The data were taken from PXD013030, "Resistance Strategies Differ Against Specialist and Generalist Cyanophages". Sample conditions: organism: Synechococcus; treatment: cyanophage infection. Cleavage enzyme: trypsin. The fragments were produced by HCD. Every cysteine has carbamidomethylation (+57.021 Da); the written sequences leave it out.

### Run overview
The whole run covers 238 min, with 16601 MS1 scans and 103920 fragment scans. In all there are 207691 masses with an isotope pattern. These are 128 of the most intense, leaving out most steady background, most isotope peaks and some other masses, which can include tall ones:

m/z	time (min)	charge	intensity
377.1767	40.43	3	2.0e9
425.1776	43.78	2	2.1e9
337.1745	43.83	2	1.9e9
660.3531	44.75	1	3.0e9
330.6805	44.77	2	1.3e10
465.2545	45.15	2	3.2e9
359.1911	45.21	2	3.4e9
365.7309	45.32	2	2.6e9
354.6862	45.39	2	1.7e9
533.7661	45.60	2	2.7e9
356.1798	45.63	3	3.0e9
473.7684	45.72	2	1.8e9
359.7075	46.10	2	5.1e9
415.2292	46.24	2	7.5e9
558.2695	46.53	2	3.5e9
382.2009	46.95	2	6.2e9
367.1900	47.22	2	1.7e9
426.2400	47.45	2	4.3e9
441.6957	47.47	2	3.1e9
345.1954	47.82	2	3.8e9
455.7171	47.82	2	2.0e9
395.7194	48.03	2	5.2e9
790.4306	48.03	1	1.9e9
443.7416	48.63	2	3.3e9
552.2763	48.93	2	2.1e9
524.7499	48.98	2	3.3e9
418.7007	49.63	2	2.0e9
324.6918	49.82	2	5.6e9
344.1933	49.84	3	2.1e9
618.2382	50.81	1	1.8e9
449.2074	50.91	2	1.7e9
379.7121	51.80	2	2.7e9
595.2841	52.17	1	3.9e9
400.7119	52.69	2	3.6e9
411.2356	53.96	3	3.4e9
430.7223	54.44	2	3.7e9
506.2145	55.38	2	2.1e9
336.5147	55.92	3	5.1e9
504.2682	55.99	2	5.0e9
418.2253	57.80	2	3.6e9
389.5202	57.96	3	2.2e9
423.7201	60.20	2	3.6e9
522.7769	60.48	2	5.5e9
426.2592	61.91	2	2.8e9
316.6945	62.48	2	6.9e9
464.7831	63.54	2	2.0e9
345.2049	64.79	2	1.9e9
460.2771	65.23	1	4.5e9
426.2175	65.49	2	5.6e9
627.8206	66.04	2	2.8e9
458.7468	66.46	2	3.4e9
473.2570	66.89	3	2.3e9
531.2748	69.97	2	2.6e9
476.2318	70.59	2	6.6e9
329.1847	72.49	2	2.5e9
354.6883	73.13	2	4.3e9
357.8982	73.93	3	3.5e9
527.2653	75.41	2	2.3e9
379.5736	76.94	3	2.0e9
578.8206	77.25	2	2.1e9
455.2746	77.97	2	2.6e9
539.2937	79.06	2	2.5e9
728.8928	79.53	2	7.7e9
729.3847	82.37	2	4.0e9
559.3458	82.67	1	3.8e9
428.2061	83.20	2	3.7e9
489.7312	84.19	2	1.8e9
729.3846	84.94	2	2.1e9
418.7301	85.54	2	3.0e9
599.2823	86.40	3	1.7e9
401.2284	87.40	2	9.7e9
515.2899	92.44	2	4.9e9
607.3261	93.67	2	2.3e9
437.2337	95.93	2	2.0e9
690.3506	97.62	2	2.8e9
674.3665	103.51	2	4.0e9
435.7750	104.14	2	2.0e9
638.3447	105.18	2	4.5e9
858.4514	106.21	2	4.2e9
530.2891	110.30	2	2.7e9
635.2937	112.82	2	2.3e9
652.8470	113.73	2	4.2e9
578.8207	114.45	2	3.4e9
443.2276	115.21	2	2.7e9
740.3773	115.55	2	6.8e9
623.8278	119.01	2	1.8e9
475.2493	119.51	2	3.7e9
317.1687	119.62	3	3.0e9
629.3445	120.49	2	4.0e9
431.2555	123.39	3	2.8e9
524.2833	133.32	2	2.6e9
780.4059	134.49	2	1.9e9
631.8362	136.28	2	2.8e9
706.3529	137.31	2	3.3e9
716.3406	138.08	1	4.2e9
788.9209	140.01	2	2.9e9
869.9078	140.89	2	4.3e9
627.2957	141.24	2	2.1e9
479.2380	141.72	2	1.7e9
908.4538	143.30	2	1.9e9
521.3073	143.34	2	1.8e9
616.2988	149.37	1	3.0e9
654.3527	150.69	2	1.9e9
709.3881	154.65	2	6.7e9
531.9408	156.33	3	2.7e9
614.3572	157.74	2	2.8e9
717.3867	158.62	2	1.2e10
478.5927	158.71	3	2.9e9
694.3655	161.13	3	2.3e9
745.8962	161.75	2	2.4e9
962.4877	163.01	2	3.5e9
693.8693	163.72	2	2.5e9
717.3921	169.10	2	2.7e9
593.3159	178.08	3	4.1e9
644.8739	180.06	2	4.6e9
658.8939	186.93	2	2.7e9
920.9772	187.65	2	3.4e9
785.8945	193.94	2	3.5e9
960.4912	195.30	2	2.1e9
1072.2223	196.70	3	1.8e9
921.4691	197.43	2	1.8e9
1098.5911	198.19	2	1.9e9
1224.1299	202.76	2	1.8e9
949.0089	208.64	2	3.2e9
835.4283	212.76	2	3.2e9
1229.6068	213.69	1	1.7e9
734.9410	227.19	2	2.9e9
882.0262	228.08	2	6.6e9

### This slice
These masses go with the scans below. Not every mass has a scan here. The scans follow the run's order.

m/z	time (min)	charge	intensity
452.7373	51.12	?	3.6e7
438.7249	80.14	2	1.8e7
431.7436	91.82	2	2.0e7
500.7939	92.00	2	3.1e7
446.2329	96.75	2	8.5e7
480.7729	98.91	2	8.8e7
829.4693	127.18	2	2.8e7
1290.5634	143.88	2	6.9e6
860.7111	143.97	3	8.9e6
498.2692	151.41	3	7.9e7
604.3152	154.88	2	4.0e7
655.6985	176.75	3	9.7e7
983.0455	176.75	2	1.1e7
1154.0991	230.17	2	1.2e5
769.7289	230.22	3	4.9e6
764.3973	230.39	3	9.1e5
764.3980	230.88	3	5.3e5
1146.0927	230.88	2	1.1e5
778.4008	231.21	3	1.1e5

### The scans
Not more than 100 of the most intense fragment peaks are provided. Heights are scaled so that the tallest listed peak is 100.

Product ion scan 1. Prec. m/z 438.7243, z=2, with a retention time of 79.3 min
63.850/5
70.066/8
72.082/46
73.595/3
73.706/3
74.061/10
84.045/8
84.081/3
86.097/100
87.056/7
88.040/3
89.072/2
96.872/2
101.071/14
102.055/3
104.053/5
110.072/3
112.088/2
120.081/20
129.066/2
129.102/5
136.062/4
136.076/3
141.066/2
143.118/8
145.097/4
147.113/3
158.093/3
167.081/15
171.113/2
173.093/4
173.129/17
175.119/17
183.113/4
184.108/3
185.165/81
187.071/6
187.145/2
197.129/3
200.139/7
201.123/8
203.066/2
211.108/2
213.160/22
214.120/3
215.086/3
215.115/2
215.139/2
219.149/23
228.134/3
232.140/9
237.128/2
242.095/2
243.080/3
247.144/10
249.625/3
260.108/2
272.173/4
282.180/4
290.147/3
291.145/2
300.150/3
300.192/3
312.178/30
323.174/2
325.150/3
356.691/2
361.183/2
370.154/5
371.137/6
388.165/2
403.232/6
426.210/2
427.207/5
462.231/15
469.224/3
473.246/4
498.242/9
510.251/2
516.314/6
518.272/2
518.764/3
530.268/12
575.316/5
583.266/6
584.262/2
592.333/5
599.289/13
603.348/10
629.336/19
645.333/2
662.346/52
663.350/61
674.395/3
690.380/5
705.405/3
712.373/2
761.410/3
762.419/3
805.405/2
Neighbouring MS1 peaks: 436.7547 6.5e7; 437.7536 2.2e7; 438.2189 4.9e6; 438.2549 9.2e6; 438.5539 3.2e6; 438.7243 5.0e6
Labelled peaks:
* 175.119 = y1
* 290.147 = y2
* 403.232 = y3
* 516.314 = y4
* 603.348 = y5
* 690.380 = y6
* 805.405 = y7
* 187.071 = b2
* 158.093 = y1-NH3
* 86.097 = L/I immonium
* 88.040 = D immonium
* 112.088 = R-NH3 immonium
Rank 1: AN[Deamidated]SSLLDR
Confidence in the match: 95%

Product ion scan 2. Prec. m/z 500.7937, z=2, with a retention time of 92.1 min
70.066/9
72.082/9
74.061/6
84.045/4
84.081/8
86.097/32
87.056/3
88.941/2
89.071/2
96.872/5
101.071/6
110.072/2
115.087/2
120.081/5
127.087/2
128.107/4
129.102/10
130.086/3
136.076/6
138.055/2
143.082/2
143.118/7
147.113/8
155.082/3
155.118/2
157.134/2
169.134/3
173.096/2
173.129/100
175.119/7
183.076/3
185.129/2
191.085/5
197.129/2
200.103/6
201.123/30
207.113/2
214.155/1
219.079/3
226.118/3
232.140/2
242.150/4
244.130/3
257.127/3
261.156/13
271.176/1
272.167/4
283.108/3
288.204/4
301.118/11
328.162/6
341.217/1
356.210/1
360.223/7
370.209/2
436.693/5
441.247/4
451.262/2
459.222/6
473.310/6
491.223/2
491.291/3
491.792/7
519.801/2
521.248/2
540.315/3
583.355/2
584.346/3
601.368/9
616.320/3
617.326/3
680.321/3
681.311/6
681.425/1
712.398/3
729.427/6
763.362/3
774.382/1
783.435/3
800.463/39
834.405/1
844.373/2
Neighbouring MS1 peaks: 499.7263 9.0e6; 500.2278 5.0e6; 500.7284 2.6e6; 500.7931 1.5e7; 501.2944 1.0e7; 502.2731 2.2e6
Labelled peaks:
* 147.113 = y1
* 261.156 = y2
* 360.223 = y3
* 473.310 = y4
* 601.368 = y5
* 729.427 = y6
* 800.463 = y7
* 201.123 = b2
* 129.102 = y1-H2O
* 130.086 = y1-NH3
* 244.130 = y2-NH3
* 584.346 = y5-NH3
* 712.398 = y6-NH3
* 783.435 = y7-NH3
* 173.129 = a2
* 491.792 = precursor-H2O 2+
* 157.134 = internal IA-CO
* 185.129 = internal IA
* 200.103 = internal AQ
* 214.155 = internal QL-CO
* 242.150 = internal QL
* 257.127 = internal QQ
* 328.162 = internal AQQ
* 341.217 = internal QLV
* 370.209 = internal QQL
* 441.247 = internal IAQQ
* 72.082 = V immonium
* 84.045 = Q-NH3 immonium
* 84.081 = K-NH3 immonium
* 86.097 = L/I immonium
* 87.056 = N immonium
* 101.071 = Q immonium
Rank 1: SIAQQLVNK
Confidence in the match: 99%

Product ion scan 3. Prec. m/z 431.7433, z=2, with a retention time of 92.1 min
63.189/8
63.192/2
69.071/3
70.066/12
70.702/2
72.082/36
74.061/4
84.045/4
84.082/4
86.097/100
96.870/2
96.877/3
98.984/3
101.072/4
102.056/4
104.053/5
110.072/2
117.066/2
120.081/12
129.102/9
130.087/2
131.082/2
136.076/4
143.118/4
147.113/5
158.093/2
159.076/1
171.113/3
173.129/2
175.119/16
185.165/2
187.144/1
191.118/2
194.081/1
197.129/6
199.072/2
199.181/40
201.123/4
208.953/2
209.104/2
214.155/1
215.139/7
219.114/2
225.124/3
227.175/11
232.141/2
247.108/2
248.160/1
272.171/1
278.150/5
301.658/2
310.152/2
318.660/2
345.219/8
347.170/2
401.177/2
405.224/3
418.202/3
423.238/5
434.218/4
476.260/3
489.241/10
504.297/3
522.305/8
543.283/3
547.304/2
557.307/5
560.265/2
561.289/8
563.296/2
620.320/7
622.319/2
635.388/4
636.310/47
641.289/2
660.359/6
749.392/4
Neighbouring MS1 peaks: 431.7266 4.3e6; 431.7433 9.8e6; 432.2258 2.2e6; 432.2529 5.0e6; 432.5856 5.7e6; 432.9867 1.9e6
Labelled peaks:
* 175.119 = y1
* 418.202 = y3
* 489.241 = y4
* 636.310 = y5
* 318.660 = y5 2+
* 749.392 = y6
* 227.175 = b2
* 158.093 = y1-NH3
* 401.177 = y3-NH3
* 199.181 = a2
* 191.118 = internal FA-CO
* 219.114 = internal FA
* 347.170 = internal FAQ
* 84.045 = Q-NH3 immonium
* 86.097 = L/I immonium
* 101.072 = Q immonium
* 120.081 = F immonium
Rank 1: IIFAQDR
Confidence in the match: 95%

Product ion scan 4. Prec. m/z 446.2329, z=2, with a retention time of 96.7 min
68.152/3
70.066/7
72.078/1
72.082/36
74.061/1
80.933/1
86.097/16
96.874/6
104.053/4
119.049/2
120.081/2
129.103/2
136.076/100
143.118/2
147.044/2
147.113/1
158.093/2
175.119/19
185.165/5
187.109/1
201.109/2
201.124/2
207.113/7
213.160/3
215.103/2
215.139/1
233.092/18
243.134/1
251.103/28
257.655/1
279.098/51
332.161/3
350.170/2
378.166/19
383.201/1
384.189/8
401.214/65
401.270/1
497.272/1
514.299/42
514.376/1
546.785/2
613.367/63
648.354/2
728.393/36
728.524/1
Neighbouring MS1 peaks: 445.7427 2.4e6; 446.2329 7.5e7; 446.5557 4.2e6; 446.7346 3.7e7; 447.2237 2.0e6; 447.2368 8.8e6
Labelled peaks:
* 175.119 = y1
* 401.214 = y3
* 514.299 = y4
* 257.655 = y4 2+
* 613.367 = y5
* 728.393 = y6
* 279.098 = b2
* 378.166 = b3
* 158.093 = y1-NH3
* 383.201 = y3-H2O
* 384.189 = y3-NH3
* 497.272 = y4-NH3
* 251.103 = a2
* 350.170 = a3
* 185.165 = internal VL-CO
* 187.109 = internal DV-CO
* 213.160 = internal VL
* 215.103 = internal DV
* 70.066 = P immonium
* 72.082 = V immonium
* 86.097 = L/I immonium
* 136.076 = Y immonium
Rank 1: YDVLPER
Confidence in the match: 99%

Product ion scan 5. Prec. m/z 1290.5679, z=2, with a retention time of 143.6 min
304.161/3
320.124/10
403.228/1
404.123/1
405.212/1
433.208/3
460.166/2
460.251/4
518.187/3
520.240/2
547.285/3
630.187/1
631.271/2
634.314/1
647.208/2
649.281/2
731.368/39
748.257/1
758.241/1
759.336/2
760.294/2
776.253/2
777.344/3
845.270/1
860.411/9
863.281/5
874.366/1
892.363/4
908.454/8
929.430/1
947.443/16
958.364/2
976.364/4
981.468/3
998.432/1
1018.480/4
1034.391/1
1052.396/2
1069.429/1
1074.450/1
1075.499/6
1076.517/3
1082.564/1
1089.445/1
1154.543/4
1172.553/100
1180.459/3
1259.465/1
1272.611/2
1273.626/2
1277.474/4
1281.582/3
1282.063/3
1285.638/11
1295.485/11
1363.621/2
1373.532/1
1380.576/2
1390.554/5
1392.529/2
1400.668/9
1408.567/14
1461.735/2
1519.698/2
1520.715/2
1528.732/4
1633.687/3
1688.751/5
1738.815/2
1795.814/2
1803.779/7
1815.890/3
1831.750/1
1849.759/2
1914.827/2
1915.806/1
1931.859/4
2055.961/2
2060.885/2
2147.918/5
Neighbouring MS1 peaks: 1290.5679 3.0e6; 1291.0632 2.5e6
Labelled peaks:
* 304.161 = y2
* 403.228 = y3
* 460.251 = y4
* 547.285 = y5
* 634.314 = y6
* 731.368 = y7
* 860.411 = y8
* 947.443 = y9
* 1018.480 = y10
* 1075.499 = y11
* 1172.553 = y12
* 1285.638 = y13
* 1400.668 = y14
* 1528.732 = y15
* 1688.751 = y16
* 1803.779 = y17
* 1931.859 = y18
* 2060.885 = y19
* 2147.918 = y20
* 1074.450 = y20 2+
* 320.124 = b3
* 433.208 = b4
* 520.240 = b5
* 649.281 = b6
* 777.344 = b7
* 892.363 = b8
* 1052.396 = b9
* 1180.459 = b10
* 1295.485 = b11
* 1408.567 = b12
* 1633.687 = b15
* 1849.759 = b17
* 929.430 = y9-H2O
* 1154.543 = y12-H2O
* 1914.827 = y18-NH3
* 631.271 = b6-H2O
* 759.336 = b7-H2O
* 874.366 = b8-H2O
* 1034.391 = b9-H2O
* 1277.474 = b11-H2O
* 1390.554 = b12-H2O
* 1831.750 = b17-H2O
* 405.212 = a4
* 1380.576 = a12
* 404.123 = internal QDC
* 460.166 = internal SEQD
Rank 1: DGFISEQDCQDLPGASEPSSGVER
Confidence in the match: 99%

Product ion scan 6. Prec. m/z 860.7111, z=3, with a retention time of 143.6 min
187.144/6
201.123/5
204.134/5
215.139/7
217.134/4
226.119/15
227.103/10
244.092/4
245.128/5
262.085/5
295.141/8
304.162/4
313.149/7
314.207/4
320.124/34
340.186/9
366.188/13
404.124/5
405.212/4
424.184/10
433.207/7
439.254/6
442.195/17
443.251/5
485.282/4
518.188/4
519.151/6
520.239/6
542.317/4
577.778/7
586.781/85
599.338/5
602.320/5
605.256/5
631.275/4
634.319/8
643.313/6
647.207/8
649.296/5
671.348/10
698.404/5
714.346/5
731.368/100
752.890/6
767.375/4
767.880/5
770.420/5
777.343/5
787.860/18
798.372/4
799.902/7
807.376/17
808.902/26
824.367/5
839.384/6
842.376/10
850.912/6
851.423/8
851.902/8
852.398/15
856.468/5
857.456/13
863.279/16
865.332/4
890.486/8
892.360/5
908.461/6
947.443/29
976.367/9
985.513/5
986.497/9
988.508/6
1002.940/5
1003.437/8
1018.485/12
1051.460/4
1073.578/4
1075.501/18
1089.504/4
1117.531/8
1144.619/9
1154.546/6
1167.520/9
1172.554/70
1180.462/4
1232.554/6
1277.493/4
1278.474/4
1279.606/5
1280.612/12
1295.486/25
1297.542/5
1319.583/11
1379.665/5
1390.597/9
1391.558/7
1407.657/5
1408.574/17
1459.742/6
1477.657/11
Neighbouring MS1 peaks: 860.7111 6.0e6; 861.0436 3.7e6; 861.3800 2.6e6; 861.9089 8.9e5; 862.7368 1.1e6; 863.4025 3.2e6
The same neutral mass as scan 5, in a different charge state and at about the same time. Shared peaks include that scan's b12, y2, y6, y7, y9, y10, y11 and y12.
Labelled peaks:
* 304.162 = y2
* 634.319 = y6
* 731.368 = y7
* 366.188 = y7 2+
* 947.443 = y9
* 1018.485 = y10
* 1075.501 = y11
* 1172.554 = y12
* 586.781 = y12 2+
* 320.124 = b3
* 433.207 = b4
* 520.239 = b5
* 777.343 = b7
* 892.360 = b8
* 1180.462 = b10
* 1295.486 = b11
* 1408.574 = b12
* 714.346 = y7-NH3
* 1154.546 = y12-H2O
* 577.778 = y12-H2O 2+
* 631.275 = b6-H2O
* 1278.474 = b11-NH3
* 1391.558 = b12-NH3
* 405.212 = a4
* 201.123 = internal IS
* 226.119 = internal PGA
* 227.103 = internal EP
* 244.092 = internal QD
* 313.149 = internal PGAS
* 404.124 = internal QDC
* 442.195 = internal PGASE
* 519.151 = internal DCQD
Rank 1: DGFISEQDCQDLPGASEPSSGVER
Confidence in the match: 99%

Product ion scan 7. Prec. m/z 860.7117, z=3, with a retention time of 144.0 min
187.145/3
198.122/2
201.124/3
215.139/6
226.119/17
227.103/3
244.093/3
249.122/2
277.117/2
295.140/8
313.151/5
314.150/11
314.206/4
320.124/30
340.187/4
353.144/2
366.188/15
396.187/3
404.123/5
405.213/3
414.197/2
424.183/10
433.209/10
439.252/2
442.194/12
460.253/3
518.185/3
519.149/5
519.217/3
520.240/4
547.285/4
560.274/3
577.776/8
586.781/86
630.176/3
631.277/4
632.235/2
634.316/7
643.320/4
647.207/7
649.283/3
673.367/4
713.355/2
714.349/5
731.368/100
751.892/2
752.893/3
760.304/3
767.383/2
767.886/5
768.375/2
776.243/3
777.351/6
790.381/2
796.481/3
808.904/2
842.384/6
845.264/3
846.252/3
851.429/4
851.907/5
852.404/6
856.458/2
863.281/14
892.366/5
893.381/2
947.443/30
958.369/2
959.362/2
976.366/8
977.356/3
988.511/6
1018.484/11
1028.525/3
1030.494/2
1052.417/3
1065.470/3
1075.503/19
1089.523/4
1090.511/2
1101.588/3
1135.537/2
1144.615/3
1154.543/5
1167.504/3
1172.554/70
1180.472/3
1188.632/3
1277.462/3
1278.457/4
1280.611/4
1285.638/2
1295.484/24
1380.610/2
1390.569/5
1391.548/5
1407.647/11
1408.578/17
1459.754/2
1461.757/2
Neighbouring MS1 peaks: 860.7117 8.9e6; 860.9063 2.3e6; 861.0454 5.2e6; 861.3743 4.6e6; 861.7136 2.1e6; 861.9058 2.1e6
The same precursor as scan 6 and at about the same time. Shared peaks include that scan's y6, y7, y7 2+, y9, y10, y11, y12 and y12 2+.
Labelled peaks:
* 460.253 = y4
* 547.285 = y5
* 634.316 = y6
* 731.368 = y7
* 366.188 = y7 2+
* 947.443 = y9
* 1018.484 = y10
* 1075.503 = y11
* 1172.554 = y12
* 586.781 = y12 2+
* 1285.638 = y13
* 643.320 = y13 2+
* 320.124 = b3
* 433.209 = b4
* 520.240 = b5
* 649.283 = b6
* 892.366 = b8
* 1295.484 = b11
* 1408.578 = b12
* 713.355 = y7-H2O
* 714.349 = y7-NH3
* 1154.543 = y12-H2O
* 577.776 = y12-H2O 2+
* 893.381 = y17-H2O 2+
* 631.277 = b6-H2O
* 1278.457 = b11-NH3
* 1390.569 = b12-H2O
* 1391.548 = b12-NH3
* 405.213 = a4
* 201.124 = internal IS
* 226.119 = internal PGA
* 227.103 = internal EP
* 244.093 = internal QD
* 313.151 = internal PGAS
* 404.123 = internal QDC
* 442.194 = internal PGASE
* 519.149 = internal DCQD
Rank 1: DGFISEQDCQDLPGASEPSSGVER
Confidence in the match: 99%

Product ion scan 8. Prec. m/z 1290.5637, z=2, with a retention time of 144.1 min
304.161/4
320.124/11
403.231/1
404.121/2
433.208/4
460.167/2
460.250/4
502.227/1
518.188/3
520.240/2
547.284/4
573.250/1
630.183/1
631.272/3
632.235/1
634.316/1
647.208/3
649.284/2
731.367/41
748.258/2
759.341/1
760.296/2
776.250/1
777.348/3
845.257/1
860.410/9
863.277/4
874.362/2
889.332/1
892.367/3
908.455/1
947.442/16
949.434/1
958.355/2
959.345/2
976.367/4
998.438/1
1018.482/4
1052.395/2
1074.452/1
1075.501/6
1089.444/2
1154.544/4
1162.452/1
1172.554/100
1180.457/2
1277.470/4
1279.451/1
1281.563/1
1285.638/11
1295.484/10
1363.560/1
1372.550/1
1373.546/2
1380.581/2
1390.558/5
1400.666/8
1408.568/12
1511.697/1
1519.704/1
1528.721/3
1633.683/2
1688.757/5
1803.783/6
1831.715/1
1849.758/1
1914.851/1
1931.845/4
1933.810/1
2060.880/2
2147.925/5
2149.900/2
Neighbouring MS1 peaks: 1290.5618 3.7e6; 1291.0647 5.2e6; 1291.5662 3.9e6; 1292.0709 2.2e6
The same neutral mass as scan 7, in a different charge state and at about the same time. Shared peaks include that scan's y5, y6, y7, y9, y10, y11, y12 and y13.
Labelled peaks:
* 304.161 = y2
* 403.231 = y3
* 460.250 = y4
* 547.284 = y5
* 634.316 = y6
* 731.367 = y7
* 860.410 = y8
* 947.442 = y9
* 1018.482 = y10
* 1075.501 = y11
* 1172.554 = y12
* 1285.638 = y13
* 1400.666 = y14
* 1528.721 = y15
* 1688.757 = y16
* 1803.783 = y17
* 1931.845 = y18
* 2060.880 = y19
* 2147.925 = y20
* 1074.452 = y20 2+
* 320.124 = b3
* 433.208 = b4
* 520.240 = b5
* 649.284 = b6
* 777.348 = b7
* 892.367 = b8
* 1052.395 = b9
* 1180.457 = b10
* 1295.484 = b11
* 1408.568 = b12
* 1633.683 = b15
* 1849.758 = b17
* 1154.544 = y12-H2O
* 1511.697 = y15-NH3
* 502.227 = b5-H2O
* 631.272 = b6-H2O
* 874.362 = b8-H2O
* 1162.452 = b10-H2O
* 1277.470 = b11-H2O
* 1390.558 = b12-H2O
* 1380.581 = a12
* 1281.563 = precursor-H2O 2+
* 404.121 = internal QDC
* 460.167 = internal SEQD
Rank 1: DGFISEQDCQDLPGASEPSSGVER
Confidence in the match: 99%

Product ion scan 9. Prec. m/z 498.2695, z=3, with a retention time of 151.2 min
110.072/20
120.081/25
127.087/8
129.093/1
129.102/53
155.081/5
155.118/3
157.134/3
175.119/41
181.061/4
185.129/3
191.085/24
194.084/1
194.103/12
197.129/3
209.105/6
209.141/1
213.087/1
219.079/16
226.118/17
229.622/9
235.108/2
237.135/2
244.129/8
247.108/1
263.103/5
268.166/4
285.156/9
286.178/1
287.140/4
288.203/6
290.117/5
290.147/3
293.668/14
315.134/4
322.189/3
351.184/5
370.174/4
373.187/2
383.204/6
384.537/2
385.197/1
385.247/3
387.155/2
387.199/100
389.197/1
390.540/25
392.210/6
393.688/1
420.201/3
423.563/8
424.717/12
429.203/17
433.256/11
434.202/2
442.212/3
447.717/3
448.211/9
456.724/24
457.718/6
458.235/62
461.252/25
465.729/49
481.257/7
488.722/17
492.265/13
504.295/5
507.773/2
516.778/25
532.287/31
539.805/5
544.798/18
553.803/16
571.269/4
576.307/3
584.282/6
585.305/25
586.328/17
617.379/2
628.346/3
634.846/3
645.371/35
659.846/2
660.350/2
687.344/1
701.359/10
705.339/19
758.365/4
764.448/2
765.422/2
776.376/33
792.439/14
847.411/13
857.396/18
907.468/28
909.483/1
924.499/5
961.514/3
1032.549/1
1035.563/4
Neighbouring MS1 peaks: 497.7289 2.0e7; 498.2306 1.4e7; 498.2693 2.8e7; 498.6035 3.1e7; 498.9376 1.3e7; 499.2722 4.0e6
Labelled peaks:
* 175.119 = y1
* 290.147 = y2
* 387.199 = y3
* 194.103 = y3 2+
* 458.235 = y4
* 229.622 = y4 2+
* 586.328 = y5
* 293.668 = y5 2+
* 701.359 = y6
* 351.184 = y6 2+
* 424.717 = y7 2+
* 961.514 = y8
* 481.257 = y8 2+
* 1032.549 = y9
* 516.778 = y9 2+
* 585.305 = y10 2+
* 390.540 = y10 3+
* 634.846 = y11 2+
* 423.563 = y11 3+
* 461.252 = b4
* 532.287 = b5
* 645.371 = b6
* 792.439 = b7
* 907.468 = b8
* 1035.563 = b9
* 553.803 = b10 2+
* 659.846 = b12 2+
* 370.174 = y3-NH3
* 285.156 = y5-NH3 2+
* 507.773 = y9-H2O 2+
* 576.307 = y10-H2O 2+
* 628.346 = b6-NH3
* 544.798 = b10-H2O 2+
* 197.129 = a2
* 433.256 = a4
* 504.295 = a5
* 617.379 = a6
* 764.448 = a7
* 492.265 = precursor-H2O 3+
* 157.134 = internal AL-CO
* 185.129 = internal AL
* 209.105 = internal HA
* 209.141 = internal VH-CO
* 213.087 = internal PD
* 235.108 = internal FD-CO
* 237.135 = internal VH
* 244.129 = internal DK
* 263.103 = internal FD
* 322.189 = internal HAL
* 110.072 = H immonium
* 120.081 = F immonium
* 660.350 = b12 2+ isotope
Rank 1: [Gln->pyro-Glu]-QLVHALFDKAPDR
Confidence in the match: 99%

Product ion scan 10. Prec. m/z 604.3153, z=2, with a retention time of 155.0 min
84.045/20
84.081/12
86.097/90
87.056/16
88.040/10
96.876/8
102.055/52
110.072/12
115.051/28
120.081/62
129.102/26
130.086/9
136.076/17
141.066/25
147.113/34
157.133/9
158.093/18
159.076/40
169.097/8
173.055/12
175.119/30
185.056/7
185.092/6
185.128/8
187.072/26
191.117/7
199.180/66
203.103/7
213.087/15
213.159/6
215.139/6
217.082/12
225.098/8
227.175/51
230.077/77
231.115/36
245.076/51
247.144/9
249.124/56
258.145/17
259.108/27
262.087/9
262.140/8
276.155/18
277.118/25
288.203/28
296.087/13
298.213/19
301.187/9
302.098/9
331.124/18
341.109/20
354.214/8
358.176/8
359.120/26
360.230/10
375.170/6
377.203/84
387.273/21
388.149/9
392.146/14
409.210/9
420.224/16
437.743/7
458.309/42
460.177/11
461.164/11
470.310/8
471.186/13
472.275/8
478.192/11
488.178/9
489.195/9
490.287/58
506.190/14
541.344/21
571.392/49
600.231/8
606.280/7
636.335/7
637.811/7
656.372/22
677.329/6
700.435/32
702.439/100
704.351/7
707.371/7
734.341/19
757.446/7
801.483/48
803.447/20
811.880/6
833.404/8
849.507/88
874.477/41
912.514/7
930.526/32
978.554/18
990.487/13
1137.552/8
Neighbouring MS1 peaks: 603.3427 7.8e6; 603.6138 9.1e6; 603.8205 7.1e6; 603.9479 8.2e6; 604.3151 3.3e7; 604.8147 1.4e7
Labelled peaks:
* 147.113 = y1
* 276.155 = y2
* 377.203 = y3
* 490.287 = y4
* 702.439 = y6
* 849.507 = y7
* 978.554 = y8
* 115.051 = b2
* 230.077 = b3
* 359.120 = b4
* 506.190 = b5
* 129.102 = y1-H2O
* 130.086 = y1-NH3
* 258.145 = y2-H2O
* 472.275 = y4-H2O
* 341.109 = b4-H2O
* 488.178 = b5-H2O
* 87.056 = a2
* 331.124 = a4
* 478.192 = a5
* 302.098 = internal GDE
* 360.230 = internal FVL
* 392.146 = internal DEF
* 84.045 = E-H2O immonium
* 84.081 = K-NH3 immonium
* 86.097 = L/I immonium
* 88.040 = D immonium
* 102.055 = E immonium
* 120.081 = F immonium
Rank 1: GGDEFVLLTEK
Confidence in the match: 99%

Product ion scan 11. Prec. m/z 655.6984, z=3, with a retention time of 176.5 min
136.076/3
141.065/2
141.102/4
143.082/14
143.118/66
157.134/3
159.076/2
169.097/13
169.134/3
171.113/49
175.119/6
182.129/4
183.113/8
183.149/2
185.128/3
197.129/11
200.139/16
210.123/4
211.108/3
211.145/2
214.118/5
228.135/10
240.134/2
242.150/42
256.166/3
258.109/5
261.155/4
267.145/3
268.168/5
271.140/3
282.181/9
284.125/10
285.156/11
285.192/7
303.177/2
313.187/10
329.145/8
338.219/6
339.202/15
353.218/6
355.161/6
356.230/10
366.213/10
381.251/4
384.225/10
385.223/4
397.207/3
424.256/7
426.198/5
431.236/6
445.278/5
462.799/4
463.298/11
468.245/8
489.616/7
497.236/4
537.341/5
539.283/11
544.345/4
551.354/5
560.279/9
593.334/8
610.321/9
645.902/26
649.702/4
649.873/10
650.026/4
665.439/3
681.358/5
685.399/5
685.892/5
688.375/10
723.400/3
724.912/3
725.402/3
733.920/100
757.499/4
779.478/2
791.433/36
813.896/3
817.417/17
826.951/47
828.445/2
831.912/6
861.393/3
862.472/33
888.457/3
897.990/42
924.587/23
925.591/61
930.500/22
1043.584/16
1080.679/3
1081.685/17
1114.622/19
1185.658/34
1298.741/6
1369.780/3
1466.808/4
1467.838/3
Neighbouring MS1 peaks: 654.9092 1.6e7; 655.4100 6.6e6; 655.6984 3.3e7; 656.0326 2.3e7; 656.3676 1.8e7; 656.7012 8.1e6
Labelled peaks:
* 175.119 = y1
* 303.177 = y2
* 431.236 = y3
* 560.279 = y4
* 688.375 = y5
* 817.417 = y6
* 930.500 = y7
* 1043.584 = y8
* 1114.622 = y9
* 1185.658 = y10
* 593.334 = y10 2+
* 1298.741 = y11
* 649.873 = y11 2+
* 1369.780 = y12
* 685.399 = y12 2+
* 733.920 = y13 2+
* 791.433 = y14 2+
* 826.951 = y15 2+
* 862.472 = y16 2+
* 897.990 = y17 2+
* 171.113 = b2
* 242.150 = b3
* 313.187 = b4
* 384.225 = b5
* 724.912 = y13-H2O 2+
* 725.402 = y13-NH3 2+
* 366.213 = b5-H2O
* 143.118 = a2
* 285.192 = a4
* 356.230 = a5
* 650.026 = precursor-NH3 3+
* 141.102 = internal PA-CO
* 143.082 = internal AA
* 157.134 = internal LA-CO
* 169.097 = internal PA
* 185.128 = internal LA
* 214.118 = internal AAA
* 256.166 = internal LAA
* 258.109 = internal EQ
* 282.181 = internal PAI
* 284.125 = internal ADP
* 329.145 = internal AAAD
* 353.218 = internal PAIA
* 355.161 = internal AADP
* 397.207 = internal DPAI
* 424.256 = internal PAIAA
* 537.341 = internal PAIAAL
Rank 1: GLAAADPAIAALIEKEQQR
Confidence in the match: 99%
Apparently also in the isolation window: QVGVPALVVALNK (2+, m/z 654.41): b2 228.135, y2 261.155, b3 285.156, y4 445.278, y5 544.345, y9 924.587, y11 1080.679

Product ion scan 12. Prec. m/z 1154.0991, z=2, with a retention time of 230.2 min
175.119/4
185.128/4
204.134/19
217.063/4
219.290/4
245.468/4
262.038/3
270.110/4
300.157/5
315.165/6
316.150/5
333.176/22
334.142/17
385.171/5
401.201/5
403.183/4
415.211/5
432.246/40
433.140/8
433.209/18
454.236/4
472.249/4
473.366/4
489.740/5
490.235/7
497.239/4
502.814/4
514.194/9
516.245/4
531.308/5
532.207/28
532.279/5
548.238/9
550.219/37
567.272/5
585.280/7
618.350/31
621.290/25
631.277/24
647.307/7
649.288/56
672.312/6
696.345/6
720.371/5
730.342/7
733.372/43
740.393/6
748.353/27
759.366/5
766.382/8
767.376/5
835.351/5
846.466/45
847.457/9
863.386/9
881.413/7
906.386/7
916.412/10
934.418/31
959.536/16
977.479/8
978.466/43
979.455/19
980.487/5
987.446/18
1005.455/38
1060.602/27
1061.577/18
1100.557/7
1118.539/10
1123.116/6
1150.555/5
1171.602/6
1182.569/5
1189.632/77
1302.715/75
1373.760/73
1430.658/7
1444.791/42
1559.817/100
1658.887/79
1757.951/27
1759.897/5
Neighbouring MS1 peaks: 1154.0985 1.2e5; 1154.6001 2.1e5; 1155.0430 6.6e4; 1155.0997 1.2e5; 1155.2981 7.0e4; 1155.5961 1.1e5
Labelled peaks:
* 204.134 = y2
* 333.176 = y3
* 432.246 = y4
* 531.308 = y5
* 618.350 = y6
* 733.372 = y7
* 846.466 = y8
* 959.536 = y9
* 1189.632 = y11
* 1302.715 = y12
* 1373.760 = y13
* 1444.791 = y14
* 1559.817 = y15
* 1658.887 = y16
* 1757.951 = y17
* 316.150 = b3
* 403.183 = b4
* 550.219 = b5
* 649.288 = b6
* 748.353 = b7
* 863.386 = b8
* 934.418 = b9
* 1005.455 = b10
* 1118.539 = b11
* 315.165 = y3-H2O
* 385.171 = b4-H2O
* 532.207 = b5-H2O
* 631.277 = b6-H2O
* 730.342 = b7-H2O
* 916.412 = b9-H2O
* 987.446 = b10-H2O
* 621.290 = a6
* 185.128 = internal AI
* 334.142 = internal VSM[Oxidation]
* 401.201 = internal DSVV
* 433.209 = internal VSM[Oxidation]V
Rank 1: TDVSM[Oxidation]VVDAAIETIIDSVVEGK
Confidence in the match: 90%

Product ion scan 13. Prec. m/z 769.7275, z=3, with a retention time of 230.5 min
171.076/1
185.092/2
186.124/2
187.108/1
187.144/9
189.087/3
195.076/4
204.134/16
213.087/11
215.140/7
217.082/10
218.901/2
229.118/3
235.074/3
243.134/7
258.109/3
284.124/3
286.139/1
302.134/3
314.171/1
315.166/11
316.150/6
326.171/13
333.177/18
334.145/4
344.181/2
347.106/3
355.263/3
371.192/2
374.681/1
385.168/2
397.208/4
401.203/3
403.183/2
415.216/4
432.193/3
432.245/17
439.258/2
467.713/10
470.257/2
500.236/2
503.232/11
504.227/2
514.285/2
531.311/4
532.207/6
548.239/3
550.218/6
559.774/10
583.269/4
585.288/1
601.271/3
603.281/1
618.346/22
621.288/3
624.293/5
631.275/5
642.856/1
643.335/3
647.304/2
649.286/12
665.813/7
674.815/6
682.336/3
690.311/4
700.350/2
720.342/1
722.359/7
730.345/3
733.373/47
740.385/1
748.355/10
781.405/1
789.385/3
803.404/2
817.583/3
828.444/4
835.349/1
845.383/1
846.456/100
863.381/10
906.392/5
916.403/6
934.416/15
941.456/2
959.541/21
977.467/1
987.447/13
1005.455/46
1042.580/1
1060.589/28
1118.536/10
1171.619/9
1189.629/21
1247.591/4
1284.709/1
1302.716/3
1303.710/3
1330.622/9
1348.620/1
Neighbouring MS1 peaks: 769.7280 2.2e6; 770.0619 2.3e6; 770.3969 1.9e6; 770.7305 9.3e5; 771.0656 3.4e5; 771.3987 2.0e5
Same neutral mass as scan 12, at another charge and at about the same time. The peaks in common include scan 12's y4, y5, y6, y7, y8, y9, y11 and y12.
Labelled peaks:
* 204.134 = y2
* 333.177 = y3
* 432.245 = y4
* 531.311 = y5
* 618.346 = y6
* 733.373 = y7
* 846.456 = y8
* 959.541 = y9
* 1060.589 = y10
* 1189.629 = y11
* 1302.716 = y12
* 217.082 = b2
* 316.150 = b3
* 403.183 = b4
* 550.218 = b5
* 649.286 = b6
* 748.355 = b7
* 863.381 = b8
* 934.416 = b9
* 1005.455 = b10
* 1118.536 = b11
* 1247.591 = b12
* 1348.620 = b13
* 186.124 = y2-H2O
* 187.108 = y2-NH3
* 315.166 = y3-H2O
* 415.216 = y4-NH3
* 514.285 = y5-NH3
* 828.444 = y8-H2O
* 1042.580 = y10-H2O
* 1171.619 = y11-H2O
* 1284.709 = y12-H2O
* 642.856 = y12-H2O 2+
* 385.168 = b4-H2O
* 532.207 = b5-H2O
* 585.288 = b6-CH4SO
* 631.275 = b6-H2O
* 730.345 = b7-H2O
* 916.403 = b9-H2O
* 941.456 = b10-CH4SO
* 987.447 = b10-H2O
* 1330.622 = b13-H2O
* 189.087 = a2
* 621.288 = a6
* 977.467 = a10
* 187.144 = internal TI-CO
* 215.140 = internal TI
* 229.118 = internal ID
* 235.074 = internal SM[Oxidation]
* 243.134 = internal IE
* 258.109 = internal DAA
* 284.124 = internal DVS-H2O
* 286.139 = internal VDA
* 302.134 = internal DVS
* 314.171 = internal VVD
* 326.171 = internal IET-H2O
* 334.145 = internal VSM[Oxidation]
* 344.181 = internal IET
* 371.192 = internal DAAI
* 401.203 = internal DSVV
* 1303.710 = y12 isotope
Rank 1: TDVSM[Oxidation]VVDAAIETIIDSVVEGK
Confidence in the match: 99%

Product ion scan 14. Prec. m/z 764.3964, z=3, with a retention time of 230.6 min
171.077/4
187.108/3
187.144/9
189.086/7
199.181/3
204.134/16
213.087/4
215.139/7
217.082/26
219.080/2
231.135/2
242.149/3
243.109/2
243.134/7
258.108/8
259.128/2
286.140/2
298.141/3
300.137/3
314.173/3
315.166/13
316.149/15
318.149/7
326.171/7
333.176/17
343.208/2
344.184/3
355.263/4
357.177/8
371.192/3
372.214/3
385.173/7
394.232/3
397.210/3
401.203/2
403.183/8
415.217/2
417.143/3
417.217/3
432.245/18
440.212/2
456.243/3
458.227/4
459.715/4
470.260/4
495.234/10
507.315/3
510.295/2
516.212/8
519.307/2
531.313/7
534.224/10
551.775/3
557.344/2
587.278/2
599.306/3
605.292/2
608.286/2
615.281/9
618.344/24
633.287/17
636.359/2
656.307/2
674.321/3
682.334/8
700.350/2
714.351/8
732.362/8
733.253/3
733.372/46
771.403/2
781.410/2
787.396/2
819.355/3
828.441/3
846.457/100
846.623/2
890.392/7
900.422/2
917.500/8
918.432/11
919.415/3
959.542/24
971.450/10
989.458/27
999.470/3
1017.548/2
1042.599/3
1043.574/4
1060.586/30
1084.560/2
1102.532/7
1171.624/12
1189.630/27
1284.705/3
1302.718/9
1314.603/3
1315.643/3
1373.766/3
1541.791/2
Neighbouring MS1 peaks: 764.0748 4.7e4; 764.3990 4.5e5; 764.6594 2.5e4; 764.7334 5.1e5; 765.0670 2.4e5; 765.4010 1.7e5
Relative to scan 13, the neutral mass is about 15.99 Da lighter. Shared peaks include that scan's y5, y6, y7, y8, y9, y10, y11 and y12. Shifted by that mass: scan 13's b5 to 534.224, b6 to 633.287, b7 to 732.362, b9 to 918.432, b10 to 989.458.
Labelled peaks:
* 204.134 = y2
* 333.176 = y3
* 432.245 = y4
* 531.313 = y5
* 618.344 = y6
* 733.372 = y7
* 846.457 = y8
* 959.542 = y9
* 1060.586 = y10
* 1189.630 = y11
* 1302.718 = y12
* 1373.766 = y13
* 217.082 = b2
* 316.149 = b3
* 403.183 = b4
* 534.224 = b5
* 633.287 = b6
* 732.362 = b7
* 918.432 = b9
* 989.458 = b10
* 1102.532 = b11
* 187.108 = y2-NH3
* 315.166 = y3-H2O
* 415.217 = y4-NH3
* 828.441 = y8-H2O
* 1043.574 = y10-NH3
* 1171.624 = y11-H2O
* 1284.705 = y12-H2O
* 1541.791 = y15-H2O
* 771.403 = y15-H2O 2+
* 298.141 = b3-H2O
* 385.173 = b4-H2O
* 516.212 = b5-H2O
* 615.281 = b6-H2O
* 714.351 = b7-H2O
* 900.422 = b9-H2O
* 971.450 = b10-H2O
* 189.086 = a2
* 605.292 = a6
* 187.144 = internal TI-CO
* 215.139 = internal TI
* 219.080 = internal SM
* 243.134 = internal IE
* 258.108 = internal DAA
* 286.140 = internal VDA
* 300.137 = internal VSM-H2O
* 314.173 = internal VVD
* 318.149 = internal VSM
* 326.171 = internal IET-H2O
* 344.184 = internal IET
* 357.177 = internal VDAA
* 371.192 = internal DAAI
* 401.203 = internal DSVV
* 417.217 = internal VSMV
Rank 1: TDVSMVVDAAIETIIDSVVEGK
Confidence in the match: 99%

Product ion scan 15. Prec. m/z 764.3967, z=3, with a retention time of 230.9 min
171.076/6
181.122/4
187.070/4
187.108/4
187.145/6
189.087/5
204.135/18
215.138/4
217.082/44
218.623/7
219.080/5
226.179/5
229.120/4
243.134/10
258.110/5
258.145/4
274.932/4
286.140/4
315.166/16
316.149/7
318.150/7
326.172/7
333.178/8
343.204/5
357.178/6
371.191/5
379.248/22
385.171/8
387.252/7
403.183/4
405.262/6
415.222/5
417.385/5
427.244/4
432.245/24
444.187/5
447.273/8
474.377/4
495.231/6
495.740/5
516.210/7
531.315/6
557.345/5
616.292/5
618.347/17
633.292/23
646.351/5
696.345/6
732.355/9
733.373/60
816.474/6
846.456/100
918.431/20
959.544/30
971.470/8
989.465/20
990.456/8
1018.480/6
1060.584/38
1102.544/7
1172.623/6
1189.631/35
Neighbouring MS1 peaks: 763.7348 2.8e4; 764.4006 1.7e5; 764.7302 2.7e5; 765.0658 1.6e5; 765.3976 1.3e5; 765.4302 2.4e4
Same precursor as scan 14 and at about the same time. Recurring here: scan 14's y4, y5, y6, y7, y8, y9, y10 and y11.
Labelled peaks:
* 204.135 = y2
* 333.178 = y3
* 432.245 = y4
* 531.315 = y5
* 618.347 = y6
* 733.373 = y7
* 846.456 = y8
* 959.544 = y9
* 1060.584 = y10
* 1189.631 = y11
* 217.082 = b2
* 316.149 = b3
* 403.183 = b4
* 633.292 = b6
* 732.355 = b7
* 918.431 = b9
* 989.465 = b10
* 1102.544 = b11
* 187.108 = y2-NH3
* 315.166 = y3-H2O
* 415.222 = y4-NH3
* 385.171 = b4-H2O
* 516.210 = b5-H2O
* 189.087 = a2
* 187.070 = internal DA
* 187.145 = internal TI-CO
* 215.138 = internal TI
* 219.080 = internal SM
* 229.120 = internal ID
* 243.134 = internal IE
* 258.110 = internal DAA
* 286.140 = internal VDA
* 318.150 = internal VSM
* 357.178 = internal VDAA
* 371.191 = internal DAAI
Rank 1: TDVSMVVDAAIETIIDSVVEGK
Confidence in the match: 99%

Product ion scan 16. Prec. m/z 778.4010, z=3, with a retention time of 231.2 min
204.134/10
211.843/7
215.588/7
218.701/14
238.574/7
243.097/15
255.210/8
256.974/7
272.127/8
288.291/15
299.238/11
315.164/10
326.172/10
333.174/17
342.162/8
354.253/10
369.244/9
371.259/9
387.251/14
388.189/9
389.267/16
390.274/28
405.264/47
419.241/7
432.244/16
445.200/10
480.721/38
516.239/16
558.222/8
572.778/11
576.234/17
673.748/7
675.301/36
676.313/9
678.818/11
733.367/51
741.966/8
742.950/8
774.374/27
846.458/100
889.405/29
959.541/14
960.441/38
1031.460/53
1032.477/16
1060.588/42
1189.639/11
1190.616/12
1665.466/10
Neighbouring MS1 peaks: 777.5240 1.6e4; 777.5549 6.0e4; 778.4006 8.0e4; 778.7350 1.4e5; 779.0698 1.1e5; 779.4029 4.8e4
Against scan 12, this peptide measures about 26.00 Da heavier. Recurring here: that scan's y2, y3, y4, y7, y8, y9 and y11. Shifted by that mass: that scan's b6 to 675.301, b10 to 1031.460.
Labelled peaks:
* 204.134 = y2
* 333.174 = y3
* 432.244 = y4
* 733.367 = y7
* 846.458 = y8
* 959.541 = y9
* 1060.588 = y10
* 1189.639 = y11
* 243.097 = b2
* 342.162 = b3
* 576.234 = b5
* 675.301 = b6
* 774.374 = b7
* 889.405 = b8
* 960.441 = b9
* 1031.460 = b10
* 315.164 = y3-H2O
* 558.222 = b5-H2O
Rank 1: [Delta:H(2)C(2)]-TDVSM[Oxidation]VVDAAIETIIDSVVEGK
Confidence in the match: 75%

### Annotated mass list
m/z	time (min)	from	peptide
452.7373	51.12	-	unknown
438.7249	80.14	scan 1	AN[Deamidated]SSLLDR
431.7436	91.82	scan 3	IIFAQDR
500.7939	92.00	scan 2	SIAQQLVNK
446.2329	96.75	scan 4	YDVLPER
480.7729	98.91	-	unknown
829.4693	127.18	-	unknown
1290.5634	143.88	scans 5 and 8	DGFISEQDCQDLPGASEPSSGVER
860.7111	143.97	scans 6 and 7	DGFISEQDCQDLPGASEPSSGVER
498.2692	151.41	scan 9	[Gln->pyro-Glu]-QLVHALFDKAPDR
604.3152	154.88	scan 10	GGDEFVLLTEK
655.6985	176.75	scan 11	GLAAADPAIAALIEKEQQR
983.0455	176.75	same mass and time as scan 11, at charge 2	GLAAADPAIAALIEKEQQR
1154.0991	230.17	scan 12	TDVSM[Oxidation]VVDAAIETIIDSVVEGK
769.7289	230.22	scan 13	TDVSM[Oxidation]VVDAAIETIIDSVVEGK
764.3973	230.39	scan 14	TDVSMVVDAAIETIIDSVVEGK
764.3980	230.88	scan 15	TDVSMVVDAAIETIIDSVVEGK
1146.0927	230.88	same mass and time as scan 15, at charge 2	TDVSMVVDAAIETIIDSVVEGK
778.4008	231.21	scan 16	[Delta:H(2)C(2)]-TDVSM[Oxidation]VVDAAIETIIDSVVEGK (uncertain)